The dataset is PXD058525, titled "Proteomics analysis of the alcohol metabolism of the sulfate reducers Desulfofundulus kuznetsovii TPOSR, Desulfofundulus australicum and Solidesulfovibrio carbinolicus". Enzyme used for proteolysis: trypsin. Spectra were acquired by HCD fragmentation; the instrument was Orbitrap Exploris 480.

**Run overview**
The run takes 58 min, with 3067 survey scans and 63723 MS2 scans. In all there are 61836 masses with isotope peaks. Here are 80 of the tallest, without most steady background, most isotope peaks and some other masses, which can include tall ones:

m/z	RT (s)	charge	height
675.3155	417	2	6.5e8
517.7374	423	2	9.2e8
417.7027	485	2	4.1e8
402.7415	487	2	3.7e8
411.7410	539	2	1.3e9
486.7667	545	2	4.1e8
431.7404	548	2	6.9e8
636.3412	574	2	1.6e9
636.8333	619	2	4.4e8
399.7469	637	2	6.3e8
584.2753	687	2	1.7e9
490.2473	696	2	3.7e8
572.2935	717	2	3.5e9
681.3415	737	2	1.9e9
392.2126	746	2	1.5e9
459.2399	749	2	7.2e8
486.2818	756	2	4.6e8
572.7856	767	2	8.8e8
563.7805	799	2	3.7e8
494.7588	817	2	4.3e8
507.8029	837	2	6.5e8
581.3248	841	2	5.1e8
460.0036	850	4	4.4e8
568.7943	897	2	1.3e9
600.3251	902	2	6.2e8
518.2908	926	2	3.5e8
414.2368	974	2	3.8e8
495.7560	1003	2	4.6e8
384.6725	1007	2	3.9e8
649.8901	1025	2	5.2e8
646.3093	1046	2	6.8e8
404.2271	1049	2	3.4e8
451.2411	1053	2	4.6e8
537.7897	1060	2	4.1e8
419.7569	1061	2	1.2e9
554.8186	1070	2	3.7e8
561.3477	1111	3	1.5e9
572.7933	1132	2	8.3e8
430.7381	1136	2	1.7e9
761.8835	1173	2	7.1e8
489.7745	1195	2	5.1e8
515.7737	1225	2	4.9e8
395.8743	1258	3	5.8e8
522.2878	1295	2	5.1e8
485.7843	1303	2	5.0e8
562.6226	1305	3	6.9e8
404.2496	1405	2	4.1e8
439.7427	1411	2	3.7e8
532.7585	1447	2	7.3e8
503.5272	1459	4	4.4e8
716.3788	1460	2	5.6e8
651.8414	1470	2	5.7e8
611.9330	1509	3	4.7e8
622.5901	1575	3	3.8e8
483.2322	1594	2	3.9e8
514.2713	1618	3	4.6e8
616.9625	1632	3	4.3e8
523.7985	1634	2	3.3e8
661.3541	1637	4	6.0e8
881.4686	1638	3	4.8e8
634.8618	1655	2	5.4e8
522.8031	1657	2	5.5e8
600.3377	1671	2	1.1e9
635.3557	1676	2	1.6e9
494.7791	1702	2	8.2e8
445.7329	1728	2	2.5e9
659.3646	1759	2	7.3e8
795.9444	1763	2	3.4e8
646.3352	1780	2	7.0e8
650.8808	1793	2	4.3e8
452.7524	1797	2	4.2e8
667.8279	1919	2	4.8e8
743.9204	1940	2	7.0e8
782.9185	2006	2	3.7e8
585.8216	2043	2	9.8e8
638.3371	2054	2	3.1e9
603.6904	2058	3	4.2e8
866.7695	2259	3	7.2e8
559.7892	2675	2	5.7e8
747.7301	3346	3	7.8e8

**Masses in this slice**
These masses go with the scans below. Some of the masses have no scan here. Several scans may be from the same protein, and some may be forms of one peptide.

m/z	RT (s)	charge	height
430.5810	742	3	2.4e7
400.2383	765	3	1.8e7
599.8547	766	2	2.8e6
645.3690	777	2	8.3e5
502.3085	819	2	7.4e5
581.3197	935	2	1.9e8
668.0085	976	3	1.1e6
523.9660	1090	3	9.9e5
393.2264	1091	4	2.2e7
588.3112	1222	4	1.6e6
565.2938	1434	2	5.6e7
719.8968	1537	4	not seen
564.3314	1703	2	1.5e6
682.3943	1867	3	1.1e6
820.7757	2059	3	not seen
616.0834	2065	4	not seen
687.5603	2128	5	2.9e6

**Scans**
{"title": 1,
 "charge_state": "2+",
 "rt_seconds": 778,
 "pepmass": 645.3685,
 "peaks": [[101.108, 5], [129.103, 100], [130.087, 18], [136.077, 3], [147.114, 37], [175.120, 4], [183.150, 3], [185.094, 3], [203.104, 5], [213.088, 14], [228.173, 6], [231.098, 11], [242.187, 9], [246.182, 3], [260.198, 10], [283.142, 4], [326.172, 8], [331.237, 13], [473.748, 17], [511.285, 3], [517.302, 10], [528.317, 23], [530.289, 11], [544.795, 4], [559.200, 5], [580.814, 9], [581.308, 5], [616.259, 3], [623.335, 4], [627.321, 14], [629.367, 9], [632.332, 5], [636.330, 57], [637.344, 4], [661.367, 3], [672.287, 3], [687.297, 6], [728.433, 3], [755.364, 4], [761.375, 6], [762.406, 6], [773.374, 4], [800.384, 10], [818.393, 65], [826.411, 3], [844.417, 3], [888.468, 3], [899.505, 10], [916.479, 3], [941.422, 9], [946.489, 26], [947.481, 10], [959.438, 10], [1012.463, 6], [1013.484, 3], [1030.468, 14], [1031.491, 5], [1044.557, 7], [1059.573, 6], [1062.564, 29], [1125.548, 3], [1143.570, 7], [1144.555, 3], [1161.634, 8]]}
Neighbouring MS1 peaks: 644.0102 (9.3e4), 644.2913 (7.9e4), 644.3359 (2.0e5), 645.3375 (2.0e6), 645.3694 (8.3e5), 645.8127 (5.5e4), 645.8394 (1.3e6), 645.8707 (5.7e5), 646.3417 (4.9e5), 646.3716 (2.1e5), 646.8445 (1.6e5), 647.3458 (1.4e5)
Sequence: KVYGNVTPGQVK (0.99)
Annotation: 147.114 -> y1 | 246.182 -> y2 | 528.317 -> y5 | 629.367 -> y6 | 728.433 -> y7 | 899.505 -> y9 | 1062.564 -> y10 | 1161.634 -> y11 | 581.308 -> y11²⁺ | 228.173 -> b2 | 661.367 -> b6 | 762.406 -> b7 | 916.479 -> b9 | 1044.557 -> b10 | 129.103 -> y1-H2O | 130.087 -> y1-NH3 | 511.285 -> y5-NH3 | 101.108 -> a1 | 283.142 -> int PGQ | 136.077 -> Y immonium

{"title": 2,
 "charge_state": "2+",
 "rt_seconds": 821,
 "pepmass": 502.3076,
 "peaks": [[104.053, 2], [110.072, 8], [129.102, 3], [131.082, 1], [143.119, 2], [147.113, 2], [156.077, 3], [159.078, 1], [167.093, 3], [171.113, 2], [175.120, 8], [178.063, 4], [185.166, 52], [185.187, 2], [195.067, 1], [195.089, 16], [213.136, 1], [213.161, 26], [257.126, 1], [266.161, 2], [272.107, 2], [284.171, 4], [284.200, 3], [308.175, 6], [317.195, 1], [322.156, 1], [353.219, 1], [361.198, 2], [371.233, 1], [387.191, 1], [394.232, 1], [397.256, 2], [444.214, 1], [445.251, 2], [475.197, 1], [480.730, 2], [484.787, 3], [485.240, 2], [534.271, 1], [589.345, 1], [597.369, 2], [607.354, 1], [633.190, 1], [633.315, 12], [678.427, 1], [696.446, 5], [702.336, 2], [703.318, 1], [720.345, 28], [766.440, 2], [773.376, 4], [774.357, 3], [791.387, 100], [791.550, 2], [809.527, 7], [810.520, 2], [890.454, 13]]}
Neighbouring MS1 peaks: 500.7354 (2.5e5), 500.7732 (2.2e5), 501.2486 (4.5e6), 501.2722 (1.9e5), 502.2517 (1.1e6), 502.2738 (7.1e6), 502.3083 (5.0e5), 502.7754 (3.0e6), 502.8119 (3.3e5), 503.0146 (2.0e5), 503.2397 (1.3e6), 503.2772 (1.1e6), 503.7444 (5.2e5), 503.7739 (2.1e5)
Sequence: GHLVTVLHK (0.99)
Annotation: 147.113 -> y1 | 284.171 -> y2 | 397.256 -> y3 | 597.369 -> y5 | 696.446 -> y6 | 809.527 -> y7 | 195.089 -> b2 | 308.175 -> b3 | 607.354 -> b6 | 129.102 -> y1-H2O | 266.161 -> y2-H2O | 678.427 -> y6-H2O | 589.345 -> b6-H2O | 167.093 -> a2 | 110.072 -> H immonium

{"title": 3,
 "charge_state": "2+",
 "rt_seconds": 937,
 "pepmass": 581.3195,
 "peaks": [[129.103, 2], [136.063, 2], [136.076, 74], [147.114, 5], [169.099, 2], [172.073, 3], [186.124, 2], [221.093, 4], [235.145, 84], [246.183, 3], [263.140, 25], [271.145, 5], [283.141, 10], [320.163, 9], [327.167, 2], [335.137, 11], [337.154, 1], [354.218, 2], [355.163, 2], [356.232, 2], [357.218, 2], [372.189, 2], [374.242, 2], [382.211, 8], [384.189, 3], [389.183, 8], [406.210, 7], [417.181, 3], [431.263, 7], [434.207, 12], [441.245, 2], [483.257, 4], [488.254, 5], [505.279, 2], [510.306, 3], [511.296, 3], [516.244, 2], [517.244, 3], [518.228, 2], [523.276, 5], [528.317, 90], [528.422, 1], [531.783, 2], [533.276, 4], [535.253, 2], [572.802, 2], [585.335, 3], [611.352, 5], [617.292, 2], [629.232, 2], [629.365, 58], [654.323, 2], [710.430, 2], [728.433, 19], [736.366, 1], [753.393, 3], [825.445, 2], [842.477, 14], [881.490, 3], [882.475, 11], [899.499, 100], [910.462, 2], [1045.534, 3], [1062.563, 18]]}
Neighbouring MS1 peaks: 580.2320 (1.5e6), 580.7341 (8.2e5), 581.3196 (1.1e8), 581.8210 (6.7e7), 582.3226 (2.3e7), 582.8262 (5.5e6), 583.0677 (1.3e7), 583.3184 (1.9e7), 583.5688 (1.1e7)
Against scan 1, the neutral mass is about 128.10 Da lighter. Recurring here: scan 1's y1, y2, y5, y6, y7, y9 and y10. Moved by the same mass: scan 1's b6 to 533.276 (b5 here).
Sequence: VYGNVTPGQVK (0.99)
Annotation: 147.114 -> y1 | 246.183 -> y2 | 374.242 -> y3 | 431.263 -> y4 | 528.317 -> y5 | 629.365 -> y6 | 728.433 -> y7 | 842.477 -> y8 | 899.499 -> y9 | 1062.563 -> y10 | 531.783 -> y10²⁺ | 263.140 -> b2 | 320.163 -> b3 | 434.207 -> b4 | 533.276 -> b5 | 129.103 -> y1-H2O | 356.232 -> y3-H2O | 357.218 -> y3-NH3 | 511.296 -> y5-NH3 | 611.352 -> y6-H2O | 710.430 -> y7-H2O | 825.445 -> y8-NH3 | 881.490 -> y9-H2O | 882.475 -> y9-NH3 | 441.245 -> y9-H2O²⁺ | 1045.534 -> y10-NH3 | 523.276 -> y10-NH3²⁺ | 417.181 -> b4-NH3 | 516.244 -> b5-NH3 | 617.292 -> b6-NH3 | 235.145 -> a2 | 406.210 -> a4 | 505.279 -> a5 | 572.802 -> parent-NH3²⁺ | 172.073 -> int GN | 221.093 -> int YG | 283.141 -> int PGQ | 335.137 -> int YGN | 372.189 -> int GNVT | 382.211 -> int PGQV | 384.189 -> int TPGQ | 136.076 -> Y immonium

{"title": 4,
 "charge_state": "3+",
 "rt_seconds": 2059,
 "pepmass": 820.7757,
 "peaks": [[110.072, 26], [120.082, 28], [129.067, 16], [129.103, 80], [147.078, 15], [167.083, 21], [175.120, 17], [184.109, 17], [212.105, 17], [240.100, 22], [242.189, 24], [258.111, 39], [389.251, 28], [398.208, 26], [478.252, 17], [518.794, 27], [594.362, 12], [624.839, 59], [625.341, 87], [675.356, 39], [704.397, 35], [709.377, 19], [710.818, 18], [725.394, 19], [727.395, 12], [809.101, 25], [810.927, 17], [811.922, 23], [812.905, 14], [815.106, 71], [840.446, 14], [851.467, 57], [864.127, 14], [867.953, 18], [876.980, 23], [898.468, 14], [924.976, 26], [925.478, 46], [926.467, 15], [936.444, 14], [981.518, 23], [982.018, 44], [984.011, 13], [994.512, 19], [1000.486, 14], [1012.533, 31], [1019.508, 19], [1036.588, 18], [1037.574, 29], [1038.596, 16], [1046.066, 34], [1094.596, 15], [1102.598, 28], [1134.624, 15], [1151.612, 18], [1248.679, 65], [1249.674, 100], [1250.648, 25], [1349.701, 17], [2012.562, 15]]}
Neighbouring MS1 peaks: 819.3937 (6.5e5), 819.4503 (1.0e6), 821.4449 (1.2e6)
Sequence: EQLKIDIGDVTPDGKFSIDTLR (0.99)
Annotation: 175.120 -> y1 | 389.251 -> y3 | 704.397 -> y6 | 851.467 -> y7 | 1036.588 -> y9 | 518.794 -> y9²⁺ | 1151.612 -> y10 | 1248.679 -> y11 | 624.839 -> y11²⁺ | 1349.701 -> y12 | 675.356 -> y12²⁺ | 810.927 -> y15²⁺ | 924.976 -> y17²⁺ | 981.518 -> y18²⁺ | 258.111 -> b2 | 727.395 -> b6 | 1012.533 -> b9 | 240.100 -> b2-H2O | 594.362 -> b5-H2O | 709.377 -> b6-H2O | 994.512 -> b9-H2O | 1094.596 -> b10-NH3 | 815.106 -> parent-NH3³⁺ | 242.189 -> int LK | 398.208 -> int PDGK | 120.082 -> F immonium | 625.341 -> y11²⁺ 13C | 925.478 -> y17²⁺ 13C | 982.018 -> y18²⁺ 13C

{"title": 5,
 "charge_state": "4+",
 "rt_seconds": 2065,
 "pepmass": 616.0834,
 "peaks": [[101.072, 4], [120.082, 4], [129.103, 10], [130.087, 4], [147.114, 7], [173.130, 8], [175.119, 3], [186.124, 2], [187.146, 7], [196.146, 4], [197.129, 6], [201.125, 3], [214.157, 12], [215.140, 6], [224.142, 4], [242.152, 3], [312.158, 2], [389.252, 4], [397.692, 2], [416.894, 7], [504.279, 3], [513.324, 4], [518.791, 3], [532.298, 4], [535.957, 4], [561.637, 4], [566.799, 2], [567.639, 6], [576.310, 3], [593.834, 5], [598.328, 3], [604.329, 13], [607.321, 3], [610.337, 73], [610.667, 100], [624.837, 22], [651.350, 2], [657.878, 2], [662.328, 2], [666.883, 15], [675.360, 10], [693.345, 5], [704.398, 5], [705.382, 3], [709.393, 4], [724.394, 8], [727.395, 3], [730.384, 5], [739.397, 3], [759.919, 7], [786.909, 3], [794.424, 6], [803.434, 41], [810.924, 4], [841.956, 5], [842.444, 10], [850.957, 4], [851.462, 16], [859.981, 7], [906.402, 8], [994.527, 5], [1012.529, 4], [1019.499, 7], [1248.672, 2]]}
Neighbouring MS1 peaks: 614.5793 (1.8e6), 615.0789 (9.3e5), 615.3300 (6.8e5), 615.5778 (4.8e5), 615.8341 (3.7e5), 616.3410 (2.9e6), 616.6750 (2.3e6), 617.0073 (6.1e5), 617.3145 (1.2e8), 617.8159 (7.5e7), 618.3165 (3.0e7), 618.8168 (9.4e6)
Sequence: EQLKIDIGDVTPDGKFSIDTLR as its M+1 isotope (0.99)
Annotation: 175.119 -> y1 | 389.252 -> y3 | 504.279 -> y4 | 704.398 -> y6 | 851.462 -> y7 | 518.791 -> y9²⁺ | 576.310 -> y10²⁺ | 1248.672 -> y11 | 624.837 -> y11²⁺ | 416.894 -> y11³⁺ | 675.360 -> y12²⁺ | 810.924 -> y15²⁺ | 727.395 -> b6 | 1012.529 -> b9 | 186.124 -> y3-H2O²⁺ | 709.393 -> b6-H2O | 994.527 -> b9-H2O | 101.072 -> Q immonium | 120.082 -> F immonium

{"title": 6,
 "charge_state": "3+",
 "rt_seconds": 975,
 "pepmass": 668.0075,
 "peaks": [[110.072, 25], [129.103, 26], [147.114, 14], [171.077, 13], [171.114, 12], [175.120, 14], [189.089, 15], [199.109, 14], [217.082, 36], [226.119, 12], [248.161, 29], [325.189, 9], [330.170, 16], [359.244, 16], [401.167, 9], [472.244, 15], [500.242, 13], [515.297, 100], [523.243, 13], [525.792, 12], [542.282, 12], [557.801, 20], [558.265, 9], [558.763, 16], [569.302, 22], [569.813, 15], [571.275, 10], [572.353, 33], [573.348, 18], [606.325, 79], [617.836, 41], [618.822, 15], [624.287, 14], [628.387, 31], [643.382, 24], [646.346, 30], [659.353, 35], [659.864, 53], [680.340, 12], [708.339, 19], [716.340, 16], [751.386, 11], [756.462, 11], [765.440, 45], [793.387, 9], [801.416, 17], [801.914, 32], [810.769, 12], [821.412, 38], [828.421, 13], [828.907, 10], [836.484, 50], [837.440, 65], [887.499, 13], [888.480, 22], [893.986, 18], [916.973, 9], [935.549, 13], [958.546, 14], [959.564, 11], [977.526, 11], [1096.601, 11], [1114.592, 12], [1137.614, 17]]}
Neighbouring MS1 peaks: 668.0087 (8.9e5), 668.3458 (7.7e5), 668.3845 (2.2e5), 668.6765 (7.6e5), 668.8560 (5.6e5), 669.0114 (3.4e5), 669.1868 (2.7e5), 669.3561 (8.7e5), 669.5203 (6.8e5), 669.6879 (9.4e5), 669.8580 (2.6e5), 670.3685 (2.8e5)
Sequence: TDIATMHHHAMIAPGAVTK (0.99)
Annotation: 147.114 -> y1 | 248.161 -> y2 | 572.353 -> y6 | 643.382 -> y7 | 756.462 -> y8 | 887.499 -> y9 | 958.546 -> y10 | 801.416 -> y15²⁺ | 217.082 -> b2 | 330.170 -> b3 | 558.265 -> b10²⁺ | 129.103 -> y1-H2O | 828.421 -> y16-NH3²⁺ | 189.089 -> a2 | 110.072 -> H immonium | 801.914 -> y15²⁺ 13C
Likely interfering peptide: TPSDVAHIPTAAR (2+), giving 175.120 -> y1 | 199.109 -> b2 | 401.167 -> b4 | 500.242 -> b5 | 515.297 -> y5 | 571.275 -> b6 | 628.387 -> y6 | 708.339 -> b7 | 765.440 -> y7 | 836.484 -> y8 | 935.549 -> y9 | 1137.614 -> y11

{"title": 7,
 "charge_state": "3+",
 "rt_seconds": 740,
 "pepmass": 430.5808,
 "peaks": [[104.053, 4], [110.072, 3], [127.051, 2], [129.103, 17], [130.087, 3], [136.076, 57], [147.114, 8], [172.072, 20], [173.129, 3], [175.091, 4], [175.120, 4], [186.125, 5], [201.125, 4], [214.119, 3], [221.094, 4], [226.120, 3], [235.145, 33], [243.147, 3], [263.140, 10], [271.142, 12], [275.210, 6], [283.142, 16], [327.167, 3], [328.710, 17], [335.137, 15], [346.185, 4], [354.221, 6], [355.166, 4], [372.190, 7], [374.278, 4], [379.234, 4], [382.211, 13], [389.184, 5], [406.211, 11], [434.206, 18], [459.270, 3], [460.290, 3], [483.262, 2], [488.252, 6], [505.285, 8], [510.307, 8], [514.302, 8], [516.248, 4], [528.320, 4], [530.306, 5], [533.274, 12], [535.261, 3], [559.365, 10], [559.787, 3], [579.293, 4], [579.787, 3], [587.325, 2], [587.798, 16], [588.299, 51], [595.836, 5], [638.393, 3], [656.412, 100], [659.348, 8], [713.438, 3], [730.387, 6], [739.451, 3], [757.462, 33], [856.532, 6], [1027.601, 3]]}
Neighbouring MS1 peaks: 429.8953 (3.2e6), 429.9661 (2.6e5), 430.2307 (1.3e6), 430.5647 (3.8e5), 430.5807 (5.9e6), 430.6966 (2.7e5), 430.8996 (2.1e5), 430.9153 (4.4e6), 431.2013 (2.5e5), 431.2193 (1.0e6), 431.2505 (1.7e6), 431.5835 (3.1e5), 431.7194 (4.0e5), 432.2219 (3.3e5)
Compared with scan 3, this peptide measures about 128.10 Da heavier. The peaks in common include that scan's b2, b4, b5 and y1. Moved by the same mass: scan 3's y2 to 374.278 (y3 here), y4 to 559.365 (y5 here), y5 to 656.412 (y6 here), y6 to 757.462 (y7 here), y7 to 856.532 (y8 here).
Sequence: VYGNVTPGQVKK (0.99)
Annotation: 147.114 -> y1 | 275.210 -> y2 | 374.278 -> y3 | 559.365 -> y5 | 656.412 -> y6 | 328.710 -> y6²⁺ | 757.462 -> y7 | 379.234 -> y7²⁺ | 856.532 -> y8 | 1027.601 -> y10 | 514.302 -> y10²⁺ | 595.836 -> y11²⁺ | 263.140 -> b2 | 434.206 -> b4 | 533.274 -> b5 | 129.103 -> y1-H2O | 130.087 -> y1-NH3 | 739.451 -> y7-H2O | 587.325 -> y11-NH3²⁺ | 516.248 -> b5-NH3 | 235.145 -> a2 | 406.211 -> a4 | 172.072 -> int GN | 173.129 -> int VT-CO | 186.125 -> int NV-CO | 201.125 -> int VT | 214.119 -> int NV | 221.094 -> int YG | 271.142 -> int GNV | 283.142 -> int PGQ | 335.137 -> int YGN | 372.190 -> int GNVT | 382.211 -> int PGQV | 510.307 -> int PGQVK | 136.076 -> Y immonium
Likely interfering peptide: MAEALGNR (2+), giving 175.120 -> y1 | 346.185 -> y3 | 459.270 -> y4 | 530.306 -> y5 | 659.348 -> y6 | 730.387 -> y7

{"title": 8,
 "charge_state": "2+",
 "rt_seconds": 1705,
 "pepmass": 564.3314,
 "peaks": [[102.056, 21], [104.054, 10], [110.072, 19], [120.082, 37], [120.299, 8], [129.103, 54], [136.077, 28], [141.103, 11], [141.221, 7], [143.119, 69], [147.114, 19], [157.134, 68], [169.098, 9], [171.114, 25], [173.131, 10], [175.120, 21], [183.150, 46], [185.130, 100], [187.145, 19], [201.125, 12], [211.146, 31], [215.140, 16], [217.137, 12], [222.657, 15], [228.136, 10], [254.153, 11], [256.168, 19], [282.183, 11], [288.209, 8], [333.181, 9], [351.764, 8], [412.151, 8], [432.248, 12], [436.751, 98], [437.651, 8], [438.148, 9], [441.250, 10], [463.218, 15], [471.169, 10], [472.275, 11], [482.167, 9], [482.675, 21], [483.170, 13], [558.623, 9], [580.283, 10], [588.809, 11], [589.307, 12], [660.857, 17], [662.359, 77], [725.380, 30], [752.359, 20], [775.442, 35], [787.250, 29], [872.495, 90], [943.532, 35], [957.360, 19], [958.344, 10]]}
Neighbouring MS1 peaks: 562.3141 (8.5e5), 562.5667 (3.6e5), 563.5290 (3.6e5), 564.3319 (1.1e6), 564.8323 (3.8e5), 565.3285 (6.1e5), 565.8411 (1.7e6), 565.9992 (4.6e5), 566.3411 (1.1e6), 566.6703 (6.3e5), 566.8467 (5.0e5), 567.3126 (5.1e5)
Sequence: ALAPIVMVGEK (0.99)
Annotation: 147.114 -> y1 | 333.181 -> y3 | 432.248 -> y4 | 662.359 -> y6 | 775.442 -> y7 | 872.495 -> y8 | 436.751 -> y8²⁺ | 943.532 -> y9 | 472.275 -> y9²⁺ | 185.130 -> b2 | 256.168 -> b3 | 129.103 -> y1-H2O | 157.134 -> a2 | 141.103 -> int AP-CO | 169.098 -> int AP | 183.150 -> int PI-CO | 211.146 -> int PI | 282.183 -> int LAP | 102.056 -> E immonium | 104.054 -> M immonium

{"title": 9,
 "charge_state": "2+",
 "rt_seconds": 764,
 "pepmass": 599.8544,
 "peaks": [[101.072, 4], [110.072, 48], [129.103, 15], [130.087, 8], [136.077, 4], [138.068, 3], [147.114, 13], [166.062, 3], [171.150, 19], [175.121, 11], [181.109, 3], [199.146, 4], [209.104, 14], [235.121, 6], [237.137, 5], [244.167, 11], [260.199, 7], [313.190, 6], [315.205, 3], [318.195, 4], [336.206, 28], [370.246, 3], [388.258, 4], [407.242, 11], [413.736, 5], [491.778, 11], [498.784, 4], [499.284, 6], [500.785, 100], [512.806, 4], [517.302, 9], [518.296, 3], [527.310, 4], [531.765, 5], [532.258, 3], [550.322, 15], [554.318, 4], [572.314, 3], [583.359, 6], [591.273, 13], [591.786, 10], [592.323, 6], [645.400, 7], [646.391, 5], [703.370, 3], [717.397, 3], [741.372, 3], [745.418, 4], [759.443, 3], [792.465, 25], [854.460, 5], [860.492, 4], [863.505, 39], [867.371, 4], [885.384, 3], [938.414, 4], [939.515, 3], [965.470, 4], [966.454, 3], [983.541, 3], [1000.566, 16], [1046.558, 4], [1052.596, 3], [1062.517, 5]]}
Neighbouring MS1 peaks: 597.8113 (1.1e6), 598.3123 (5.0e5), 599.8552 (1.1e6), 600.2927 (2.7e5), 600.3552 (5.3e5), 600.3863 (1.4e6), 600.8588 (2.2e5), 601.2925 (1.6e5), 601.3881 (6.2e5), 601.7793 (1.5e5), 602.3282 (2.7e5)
Sequence: VVHAFKEQLK (0.99)
Annotation: 147.114 -> y1 | 260.199 -> y2 | 388.258 -> y3 | 517.302 -> y4 | 645.400 -> y5 | 792.465 -> y6 | 863.505 -> y7 | 1000.566 -> y8 | 500.785 -> y8²⁺ | 550.322 -> y9²⁺ | 199.146 -> b2 | 336.206 -> b3 | 407.242 -> b4 | 554.318 -> b5 | 939.515 -> b8 | 1052.596 -> b9 | 129.103 -> y1-H2O | 130.087 -> y1-NH3 | 370.246 -> y3-H2O | 983.541 -> y8-NH3 | 491.778 -> y8-H2O²⁺ | 318.195 -> b3-H2O | 518.296 -> b9-NH3²⁺ | 171.150 -> a2 | 181.109 -> int HA-CO | 209.104 -> int HA | 237.137 -> int VH | 101.072 -> Q immonium | 110.072 -> H immonium
Likely interfering peptide: HPFDTTADAPK (2+), giving 235.121 -> b2 | 244.167 -> y2 | 315.205 -> y3 | 703.370 -> y7 | 885.384 -> b8 | 965.470 -> y9 | 1062.517 -> y10

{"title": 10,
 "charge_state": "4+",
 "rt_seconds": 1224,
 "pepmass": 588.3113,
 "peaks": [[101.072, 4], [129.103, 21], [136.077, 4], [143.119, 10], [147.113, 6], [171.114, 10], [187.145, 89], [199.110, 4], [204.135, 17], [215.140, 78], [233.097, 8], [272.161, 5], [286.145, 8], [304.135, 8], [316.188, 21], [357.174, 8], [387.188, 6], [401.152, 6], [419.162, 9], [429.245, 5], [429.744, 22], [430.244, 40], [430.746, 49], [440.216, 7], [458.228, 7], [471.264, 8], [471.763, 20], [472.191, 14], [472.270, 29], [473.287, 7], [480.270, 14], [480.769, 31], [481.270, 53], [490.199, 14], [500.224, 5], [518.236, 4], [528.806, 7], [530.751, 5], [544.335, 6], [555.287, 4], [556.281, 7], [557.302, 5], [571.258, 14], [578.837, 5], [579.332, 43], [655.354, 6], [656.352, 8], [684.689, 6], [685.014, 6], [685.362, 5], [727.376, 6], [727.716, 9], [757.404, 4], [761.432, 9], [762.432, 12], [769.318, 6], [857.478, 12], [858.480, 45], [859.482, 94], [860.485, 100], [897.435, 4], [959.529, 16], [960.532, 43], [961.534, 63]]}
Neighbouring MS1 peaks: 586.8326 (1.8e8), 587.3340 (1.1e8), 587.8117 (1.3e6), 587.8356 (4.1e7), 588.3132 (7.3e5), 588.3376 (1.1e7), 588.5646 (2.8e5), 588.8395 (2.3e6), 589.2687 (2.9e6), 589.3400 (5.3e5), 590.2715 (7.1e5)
Sequence: none found

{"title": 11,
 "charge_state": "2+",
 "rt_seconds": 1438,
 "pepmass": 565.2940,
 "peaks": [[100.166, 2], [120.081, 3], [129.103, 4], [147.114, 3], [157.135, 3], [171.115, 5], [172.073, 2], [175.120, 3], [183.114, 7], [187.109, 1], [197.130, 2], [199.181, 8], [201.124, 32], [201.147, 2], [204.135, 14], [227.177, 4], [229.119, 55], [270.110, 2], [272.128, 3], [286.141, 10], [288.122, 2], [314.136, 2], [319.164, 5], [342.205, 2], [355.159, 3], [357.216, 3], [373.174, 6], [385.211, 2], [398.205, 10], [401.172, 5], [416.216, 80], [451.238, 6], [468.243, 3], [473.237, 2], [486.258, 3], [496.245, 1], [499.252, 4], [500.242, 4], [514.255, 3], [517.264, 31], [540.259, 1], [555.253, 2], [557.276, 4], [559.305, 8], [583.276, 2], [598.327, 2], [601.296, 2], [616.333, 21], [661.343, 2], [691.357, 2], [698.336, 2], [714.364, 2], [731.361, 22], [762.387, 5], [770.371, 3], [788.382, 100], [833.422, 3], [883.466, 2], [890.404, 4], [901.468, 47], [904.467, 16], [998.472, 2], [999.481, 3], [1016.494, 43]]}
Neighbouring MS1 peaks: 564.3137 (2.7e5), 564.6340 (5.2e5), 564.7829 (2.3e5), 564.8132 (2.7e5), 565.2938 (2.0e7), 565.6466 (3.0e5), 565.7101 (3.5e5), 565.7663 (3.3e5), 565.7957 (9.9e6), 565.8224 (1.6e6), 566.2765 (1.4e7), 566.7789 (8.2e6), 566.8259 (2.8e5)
Sequence: IDIGDVTPDGK (0.99)
Annotation: 147.114 -> y1 | 204.135 -> y2 | 319.164 -> y3 | 416.216 -> y4 | 517.264 -> y5 | 616.333 -> y6 | 731.361 -> y7 | 788.382 -> y8 | 901.468 -> y9 | 451.238 -> y9²⁺ | 1016.494 -> y10 | 229.119 -> b2 | 342.205 -> b3 | 514.255 -> b5 | 714.364 -> b7 | 129.103 -> y1-H2O | 187.109 -> y2-NH3 | 398.205 -> y4-H2O | 499.252 -> y5-H2O | 500.242 -> y5-NH3 | 598.327 -> y6-H2O | 770.371 -> y8-H2O | 496.245 -> b5-H2O | 201.124 -> a2 | 486.258 -> a5 | 171.115 -> int IG | 270.110 -> int PDG | 272.128 -> int GDV | 286.141 -> int DIG | 314.136 -> int TPD | 373.174 -> int GDVT | 385.211 -> int IGDV | 401.172 -> int DIGD

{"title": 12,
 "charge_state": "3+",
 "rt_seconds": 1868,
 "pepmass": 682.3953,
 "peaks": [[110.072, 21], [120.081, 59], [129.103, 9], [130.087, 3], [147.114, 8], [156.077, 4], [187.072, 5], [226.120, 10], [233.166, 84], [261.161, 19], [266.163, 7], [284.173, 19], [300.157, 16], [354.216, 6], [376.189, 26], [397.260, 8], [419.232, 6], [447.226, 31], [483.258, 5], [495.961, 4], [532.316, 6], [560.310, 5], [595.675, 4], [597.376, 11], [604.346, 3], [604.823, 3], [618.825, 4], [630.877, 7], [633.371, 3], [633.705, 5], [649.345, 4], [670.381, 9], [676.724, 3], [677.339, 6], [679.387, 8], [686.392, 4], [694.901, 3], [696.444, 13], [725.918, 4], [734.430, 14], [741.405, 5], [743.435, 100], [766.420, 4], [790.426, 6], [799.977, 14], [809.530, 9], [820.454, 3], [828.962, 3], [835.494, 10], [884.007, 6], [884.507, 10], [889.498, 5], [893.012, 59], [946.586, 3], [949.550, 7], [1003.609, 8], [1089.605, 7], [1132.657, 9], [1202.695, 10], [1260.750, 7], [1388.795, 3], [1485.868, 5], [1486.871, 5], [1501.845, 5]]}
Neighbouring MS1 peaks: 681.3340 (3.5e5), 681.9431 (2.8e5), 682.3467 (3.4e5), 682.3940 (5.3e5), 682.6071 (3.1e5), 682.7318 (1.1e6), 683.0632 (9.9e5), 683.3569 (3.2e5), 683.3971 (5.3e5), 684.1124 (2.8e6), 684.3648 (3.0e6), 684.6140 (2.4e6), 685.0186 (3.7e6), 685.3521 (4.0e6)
Compared with scan 2, this peptide measures about 1041.56 Da heavier. Recurring here: that scan's y1, y2, y3, y5, y6 and y7.
Sequence: FIDALPQKEGHLVTVLHK (0.99)
Annotation: 147.114 -> y1 | 284.173 -> y2 | 397.260 -> y3 | 597.376 -> y5 | 696.444 -> y6 | 809.530 -> y7 | 946.586 -> y8 | 1003.609 -> y9 | 1132.657 -> y10 | 1260.750 -> y11 | 630.877 -> y11²⁺ | 1388.795 -> y12 | 694.901 -> y12²⁺ | 1485.868 -> y13 | 743.435 -> y13²⁺ | 799.977 -> y14²⁺ | 835.494 -> y15²⁺ | 893.012 -> y16²⁺ | 595.675 -> y16³⁺ | 949.550 -> y17²⁺ | 633.371 -> y17³⁺ | 261.161 -> b2 | 376.189 -> b3 | 447.226 -> b4 | 560.310 -> b5 | 618.825 -> b11²⁺ | 129.103 -> y1-H2O | 130.087 -> y1-NH3 | 266.163 -> y2-H2O | 686.392 -> y12-NH3²⁺ | 734.430 -> y13-H2O²⁺ | 884.007 -> y16-H2O²⁺ | 766.420 -> b14-H2O²⁺ | 233.166 -> a2 | 419.232 -> a4 | 532.316 -> a5 | 676.724 -> parent-NH3³⁺ | 187.072 -> int DA | 226.120 -> int PQ | 300.157 -> int IDA | 354.216 -> int PQK | 483.258 -> int PQKE | 677.339 -> int PQKEGH | 110.072 -> H immonium | 120.081 -> F immonium | 633.705 -> y17³⁺ 13C | 884.507 -> y16-H2O²⁺ 13C | 1486.871 -> y13 13C

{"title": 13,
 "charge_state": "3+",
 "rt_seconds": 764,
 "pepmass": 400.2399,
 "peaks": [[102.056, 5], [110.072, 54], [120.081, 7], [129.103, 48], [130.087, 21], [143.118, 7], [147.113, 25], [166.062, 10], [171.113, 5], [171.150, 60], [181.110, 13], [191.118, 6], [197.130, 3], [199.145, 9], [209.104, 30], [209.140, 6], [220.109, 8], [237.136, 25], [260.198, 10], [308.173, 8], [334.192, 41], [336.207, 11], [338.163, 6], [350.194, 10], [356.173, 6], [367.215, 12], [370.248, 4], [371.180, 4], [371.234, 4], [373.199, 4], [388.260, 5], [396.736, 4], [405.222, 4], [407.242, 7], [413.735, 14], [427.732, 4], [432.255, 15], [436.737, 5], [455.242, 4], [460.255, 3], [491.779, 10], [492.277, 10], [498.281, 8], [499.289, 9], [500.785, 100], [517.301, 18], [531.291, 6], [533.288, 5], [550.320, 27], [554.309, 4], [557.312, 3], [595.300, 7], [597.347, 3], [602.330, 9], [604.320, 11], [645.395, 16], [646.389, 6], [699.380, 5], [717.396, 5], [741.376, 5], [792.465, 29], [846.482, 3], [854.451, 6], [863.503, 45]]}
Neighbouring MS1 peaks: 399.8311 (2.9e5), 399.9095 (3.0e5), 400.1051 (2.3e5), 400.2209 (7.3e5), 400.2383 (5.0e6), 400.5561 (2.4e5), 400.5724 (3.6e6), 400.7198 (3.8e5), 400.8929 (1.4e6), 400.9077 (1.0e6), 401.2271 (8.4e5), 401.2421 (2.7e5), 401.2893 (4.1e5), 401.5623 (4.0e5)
Same neutral mass as scan 9, at another charge and at about the same time. Shared peaks include scan 9's y2, y3, y4, y5, y6, y7, y8²⁺ and y9²⁺.
Sequence: VVHAFKEQLK (0.99)
Annotation: 147.113 -> y1 | 260.198 -> y2 | 388.260 -> y3 | 517.301 -> y4 | 645.395 -> y5 | 792.465 -> y6 | 396.736 -> y6²⁺ | 863.503 -> y7 | 432.255 -> y7²⁺ | 500.785 -> y8²⁺ | 334.192 -> y8³⁺ | 550.320 -> y9²⁺ | 367.215 -> y9³⁺ | 199.145 -> b2 | 336.207 -> b3 | 407.242 -> b4 | 554.309 -> b5 | 129.103 -> y1-H2O | 130.087 -> y1-NH3 | 370.248 -> y3-H2O | 371.234 -> y3-NH3 | 499.289 -> y4-H2O | 846.482 -> y7-NH3 | 491.779 -> y8-H2O²⁺ | 171.150 -> a2 | 181.110 -> int HA-CO | 209.104 -> int HA | 209.140 -> int VH-CO | 237.136 -> int VH | 308.173 -> int VHA | 356.173 -> int HAF | 455.242 -> int VHAF | 102.056 -> E immonium | 110.072 -> H immonium | 120.081 -> F immonium | 492.277 -> y8-H2O²⁺ 13C
Likely interfering peptide: RAGFTAVVSHR (3+), giving 498.281 -> y4 | 533.288 -> b5 | 597.347 -> y5 | 604.320 -> b6

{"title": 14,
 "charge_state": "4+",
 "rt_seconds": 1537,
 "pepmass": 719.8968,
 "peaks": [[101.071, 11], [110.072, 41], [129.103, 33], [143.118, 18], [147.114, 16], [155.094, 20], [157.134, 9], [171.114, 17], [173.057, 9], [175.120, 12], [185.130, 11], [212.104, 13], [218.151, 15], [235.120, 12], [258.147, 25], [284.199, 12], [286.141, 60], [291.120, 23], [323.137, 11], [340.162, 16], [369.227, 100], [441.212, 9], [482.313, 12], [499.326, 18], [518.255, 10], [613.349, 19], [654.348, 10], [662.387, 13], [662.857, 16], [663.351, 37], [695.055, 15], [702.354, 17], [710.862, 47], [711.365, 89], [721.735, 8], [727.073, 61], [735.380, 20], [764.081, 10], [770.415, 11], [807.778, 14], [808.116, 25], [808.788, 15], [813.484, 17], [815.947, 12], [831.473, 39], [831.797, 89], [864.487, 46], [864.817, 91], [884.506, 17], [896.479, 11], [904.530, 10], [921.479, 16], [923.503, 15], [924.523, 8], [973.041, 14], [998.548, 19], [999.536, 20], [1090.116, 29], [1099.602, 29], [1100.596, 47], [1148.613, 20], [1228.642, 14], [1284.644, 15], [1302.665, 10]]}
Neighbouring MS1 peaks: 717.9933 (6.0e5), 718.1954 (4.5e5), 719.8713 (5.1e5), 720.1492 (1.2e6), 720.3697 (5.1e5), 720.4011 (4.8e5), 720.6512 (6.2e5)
Sequence: DGIVALEPHVSKPEQSATLNKYPAIAK (0.90)
Annotation: 147.114 -> y1 | 218.151 -> y2 | 499.326 -> y5 | 662.387 -> y6 | 904.530 -> y8 | 815.947 -> y15²⁺ | 923.503 -> y17²⁺ | 973.041 -> y18²⁺ | 1090.116 -> y20²⁺ | 727.073 -> y20³⁺ | 807.778 -> y22³⁺ | 864.487 -> y24³⁺ | 173.057 -> b2 | 286.141 -> b3 | 129.103 -> y1-H2O | 921.479 -> b18-H2O²⁺ | 258.147 -> a3 | 284.199 -> int IVA | 101.071 -> Q immonium | 110.072 -> H immonium | 808.116 -> y22³⁺ 13C | 864.817 -> y24³⁺ 13C
Likely interfering peptide: NPQTNASIMLPPR (2+), giving 175.120 -> y1 | 212.104 -> b2 | 340.162 -> b3 | 369.227 -> y3 | 441.212 -> b4 | 482.313 -> y4 | 613.349 -> y5 | 884.506 -> y8 | 998.548 -> y9 | 1099.602 -> y10

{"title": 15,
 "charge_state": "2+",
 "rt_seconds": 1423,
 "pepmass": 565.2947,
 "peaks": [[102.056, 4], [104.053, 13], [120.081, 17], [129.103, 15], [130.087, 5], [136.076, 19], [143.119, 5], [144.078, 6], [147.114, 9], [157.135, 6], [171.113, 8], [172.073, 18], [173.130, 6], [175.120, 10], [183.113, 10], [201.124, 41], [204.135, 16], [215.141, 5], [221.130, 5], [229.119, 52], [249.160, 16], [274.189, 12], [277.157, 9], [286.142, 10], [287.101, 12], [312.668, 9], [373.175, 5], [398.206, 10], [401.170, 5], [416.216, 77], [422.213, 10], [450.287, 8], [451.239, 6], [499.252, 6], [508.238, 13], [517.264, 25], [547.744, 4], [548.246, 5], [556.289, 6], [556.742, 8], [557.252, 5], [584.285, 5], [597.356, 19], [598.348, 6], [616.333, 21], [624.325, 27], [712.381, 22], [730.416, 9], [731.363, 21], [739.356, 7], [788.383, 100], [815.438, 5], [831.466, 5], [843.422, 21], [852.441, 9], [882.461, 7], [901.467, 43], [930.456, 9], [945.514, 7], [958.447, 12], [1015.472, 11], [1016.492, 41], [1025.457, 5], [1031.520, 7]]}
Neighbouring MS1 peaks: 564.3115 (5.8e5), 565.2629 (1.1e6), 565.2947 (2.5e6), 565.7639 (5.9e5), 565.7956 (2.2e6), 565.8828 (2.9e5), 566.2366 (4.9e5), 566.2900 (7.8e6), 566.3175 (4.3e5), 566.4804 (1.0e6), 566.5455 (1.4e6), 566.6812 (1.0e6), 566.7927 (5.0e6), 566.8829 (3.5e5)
The same precursor as scan 11 and at about the same time. Recurring here: scan 11's y4, y5, y6, y7, y8, y9, y9²⁺ and y10.
Sequence: IDIGDVTPDGK (0.99)
Annotation: 147.114 -> y1 | 204.135 -> y2 | 416.216 -> y4 | 517.264 -> y5 | 616.333 -> y6 | 731.363 -> y7 | 788.383 -> y8 | 901.467 -> y9 | 451.239 -> y9²⁺ | 1016.492 -> y10 | 229.119 -> b2 | 129.103 -> y1-H2O | 130.087 -> y1-NH3 | 398.206 -> y4-H2O | 499.252 -> y5-H2O | 201.124 -> a2 | 556.289 -> parent-H2O²⁺ | 143.119 -> int IG-CO | 171.113 -> int IG | 286.142 -> int DIG | 373.175 -> int GDVT | 401.170 -> int DIGD
Likely interfering peptide: NGDMDFFRK (2+), giving 172.073 -> b2 | 287.101 -> b3 | 450.287 -> y3 | 597.356 -> y4 | 712.381 -> y5 | 843.422 -> y6 | 958.447 -> y7 | 1015.472 -> y8

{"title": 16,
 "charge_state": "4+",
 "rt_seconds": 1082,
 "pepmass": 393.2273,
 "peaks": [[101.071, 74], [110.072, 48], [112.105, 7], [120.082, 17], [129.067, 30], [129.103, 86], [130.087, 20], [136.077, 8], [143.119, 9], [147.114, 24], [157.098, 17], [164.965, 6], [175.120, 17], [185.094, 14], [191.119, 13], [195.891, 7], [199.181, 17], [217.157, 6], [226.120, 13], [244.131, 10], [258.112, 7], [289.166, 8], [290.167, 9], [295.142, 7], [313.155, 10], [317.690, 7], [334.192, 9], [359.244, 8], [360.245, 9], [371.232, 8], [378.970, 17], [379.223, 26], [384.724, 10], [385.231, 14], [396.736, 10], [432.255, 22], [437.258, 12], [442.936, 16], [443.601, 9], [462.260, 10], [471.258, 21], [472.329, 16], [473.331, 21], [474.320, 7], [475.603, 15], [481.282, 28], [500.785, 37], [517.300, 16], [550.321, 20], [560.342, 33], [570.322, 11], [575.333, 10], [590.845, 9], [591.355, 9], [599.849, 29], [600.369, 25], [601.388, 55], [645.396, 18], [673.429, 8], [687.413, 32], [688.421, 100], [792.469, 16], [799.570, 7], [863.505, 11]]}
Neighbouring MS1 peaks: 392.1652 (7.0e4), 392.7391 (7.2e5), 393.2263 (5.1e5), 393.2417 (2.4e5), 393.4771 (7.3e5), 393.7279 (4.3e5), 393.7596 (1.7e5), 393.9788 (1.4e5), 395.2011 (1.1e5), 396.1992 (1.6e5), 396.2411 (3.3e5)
Compared with scan 13, this peptide measures about 371.18 Da heavier. Recurring here: scan 13's y5, y6, y6²⁺, y7, y7²⁺, y8²⁺, y8³⁺ and y9²⁺. Shifted by that mass: that scan's b2 to 570.322 (b6 here).
Sequence: GADKVVHAFKEQLK (0.99)
Annotation: 147.114 -> y1 | 517.300 -> y4 | 645.396 -> y5 | 792.469 -> y6 | 396.736 -> y6²⁺ | 863.505 -> y7 | 432.255 -> y7²⁺ | 500.785 -> y8²⁺ | 334.192 -> y8³⁺ | 550.321 -> y9²⁺ | 599.849 -> y10²⁺ | 442.936 -> y11³⁺ | 481.282 -> y12³⁺ | 378.970 -> y13⁴⁺ | 129.067 -> b2 | 471.258 -> b5 | 570.322 -> b6 | 129.103 -> y1-H2O | 130.087 -> y1-NH3 | 371.232 -> y3-NH3 | 590.845 -> y10-H2O²⁺ | 101.071 -> a2 | 244.131 -> int DK | 258.112 -> int EQ | 110.072 -> H immonium | 120.082 -> F immonium | 379.223 -> y13⁴⁺ 13C

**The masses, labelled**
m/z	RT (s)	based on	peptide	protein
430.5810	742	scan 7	VYGNVTPGQVKK	NAD(P)H-dependent oxidoreductase subunit E (A0A4P6HX88)
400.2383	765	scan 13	VVHAFKEQLK	NAD(P)H-dependent oxidoreductase subunit E (A0A4P6HX88)
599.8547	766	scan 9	VVHAFKEQLK	NAD(P)H-dependent oxidoreductase subunit E (A0A4P6HX88)
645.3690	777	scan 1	KVYGNVTPGQVK	NAD(P)H-dependent oxidoreductase subunit E (A0A4P6HX88)
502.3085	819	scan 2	GHLVTVLHK	NAD(P)H-dependent oxidoreductase subunit E (A0A4P6HX88)
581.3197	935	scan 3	VYGNVTPGQVK	NAD(P)H-dependent oxidoreductase subunit E (A0A4P6HX88)
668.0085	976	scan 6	TDIATMHHHAMIAPGAVTK	motA
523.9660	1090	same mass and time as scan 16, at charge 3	GADKVVHAFKEQLK	NAD(P)H-dependent oxidoreductase subunit E (A0A4P6HX88)
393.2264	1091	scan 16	GADKVVHAFKEQLK	NAD(P)H-dependent oxidoreductase subunit E (A0A4P6HX88)
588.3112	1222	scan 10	unknown	-
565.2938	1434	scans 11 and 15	IDIGDVTPDGK	NAD(P)H-dependent oxidoreductase subunit E (A0A4P6HX88)
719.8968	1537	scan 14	DGIVALEPHVSKPEQSATLNKYPAIAK	motA
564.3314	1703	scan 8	ALAPIVMVGEK	NAD(P)H-dependent oxidoreductase subunit E (A0A4P6HX88)
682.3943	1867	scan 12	FIDALPQKEGHLVTVLHK	NAD(P)H-dependent oxidoreductase subunit E (A0A4P6HX88)
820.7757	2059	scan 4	EQLKIDIGDVTPDGKFSIDTLR	NAD(P)H-dependent oxidoreductase subunit E (A0A4P6HX88)
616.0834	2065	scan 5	EQLKIDIGDVTPDGKFSIDTLR as its M+1 isotope	NAD(P)H-dependent oxidoreductase subunit E (A0A4P6HX88)
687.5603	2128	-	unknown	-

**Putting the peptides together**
- Scans 1, 2, 3, 4, 5, 7, 8, 9, 11, 12, 13, 15 and 16: 10 peptides of NAD(P)H-dependent oxidoreductase subunit E (C3Y92_00825, A0A4P6HX88, Solidesulfovibrio carbinolicus). These scans cover residues 31-48, 107-138 and 144-166 of its 171 residues.
- Scans 6 and 14: 2 peptides of Flagellar motor stator protein MotA (motA, A0A4P6HNI5, Solidesulfovibrio carbinolicus). These scans cover residues 92-118 and 149-167 of its 284 residues.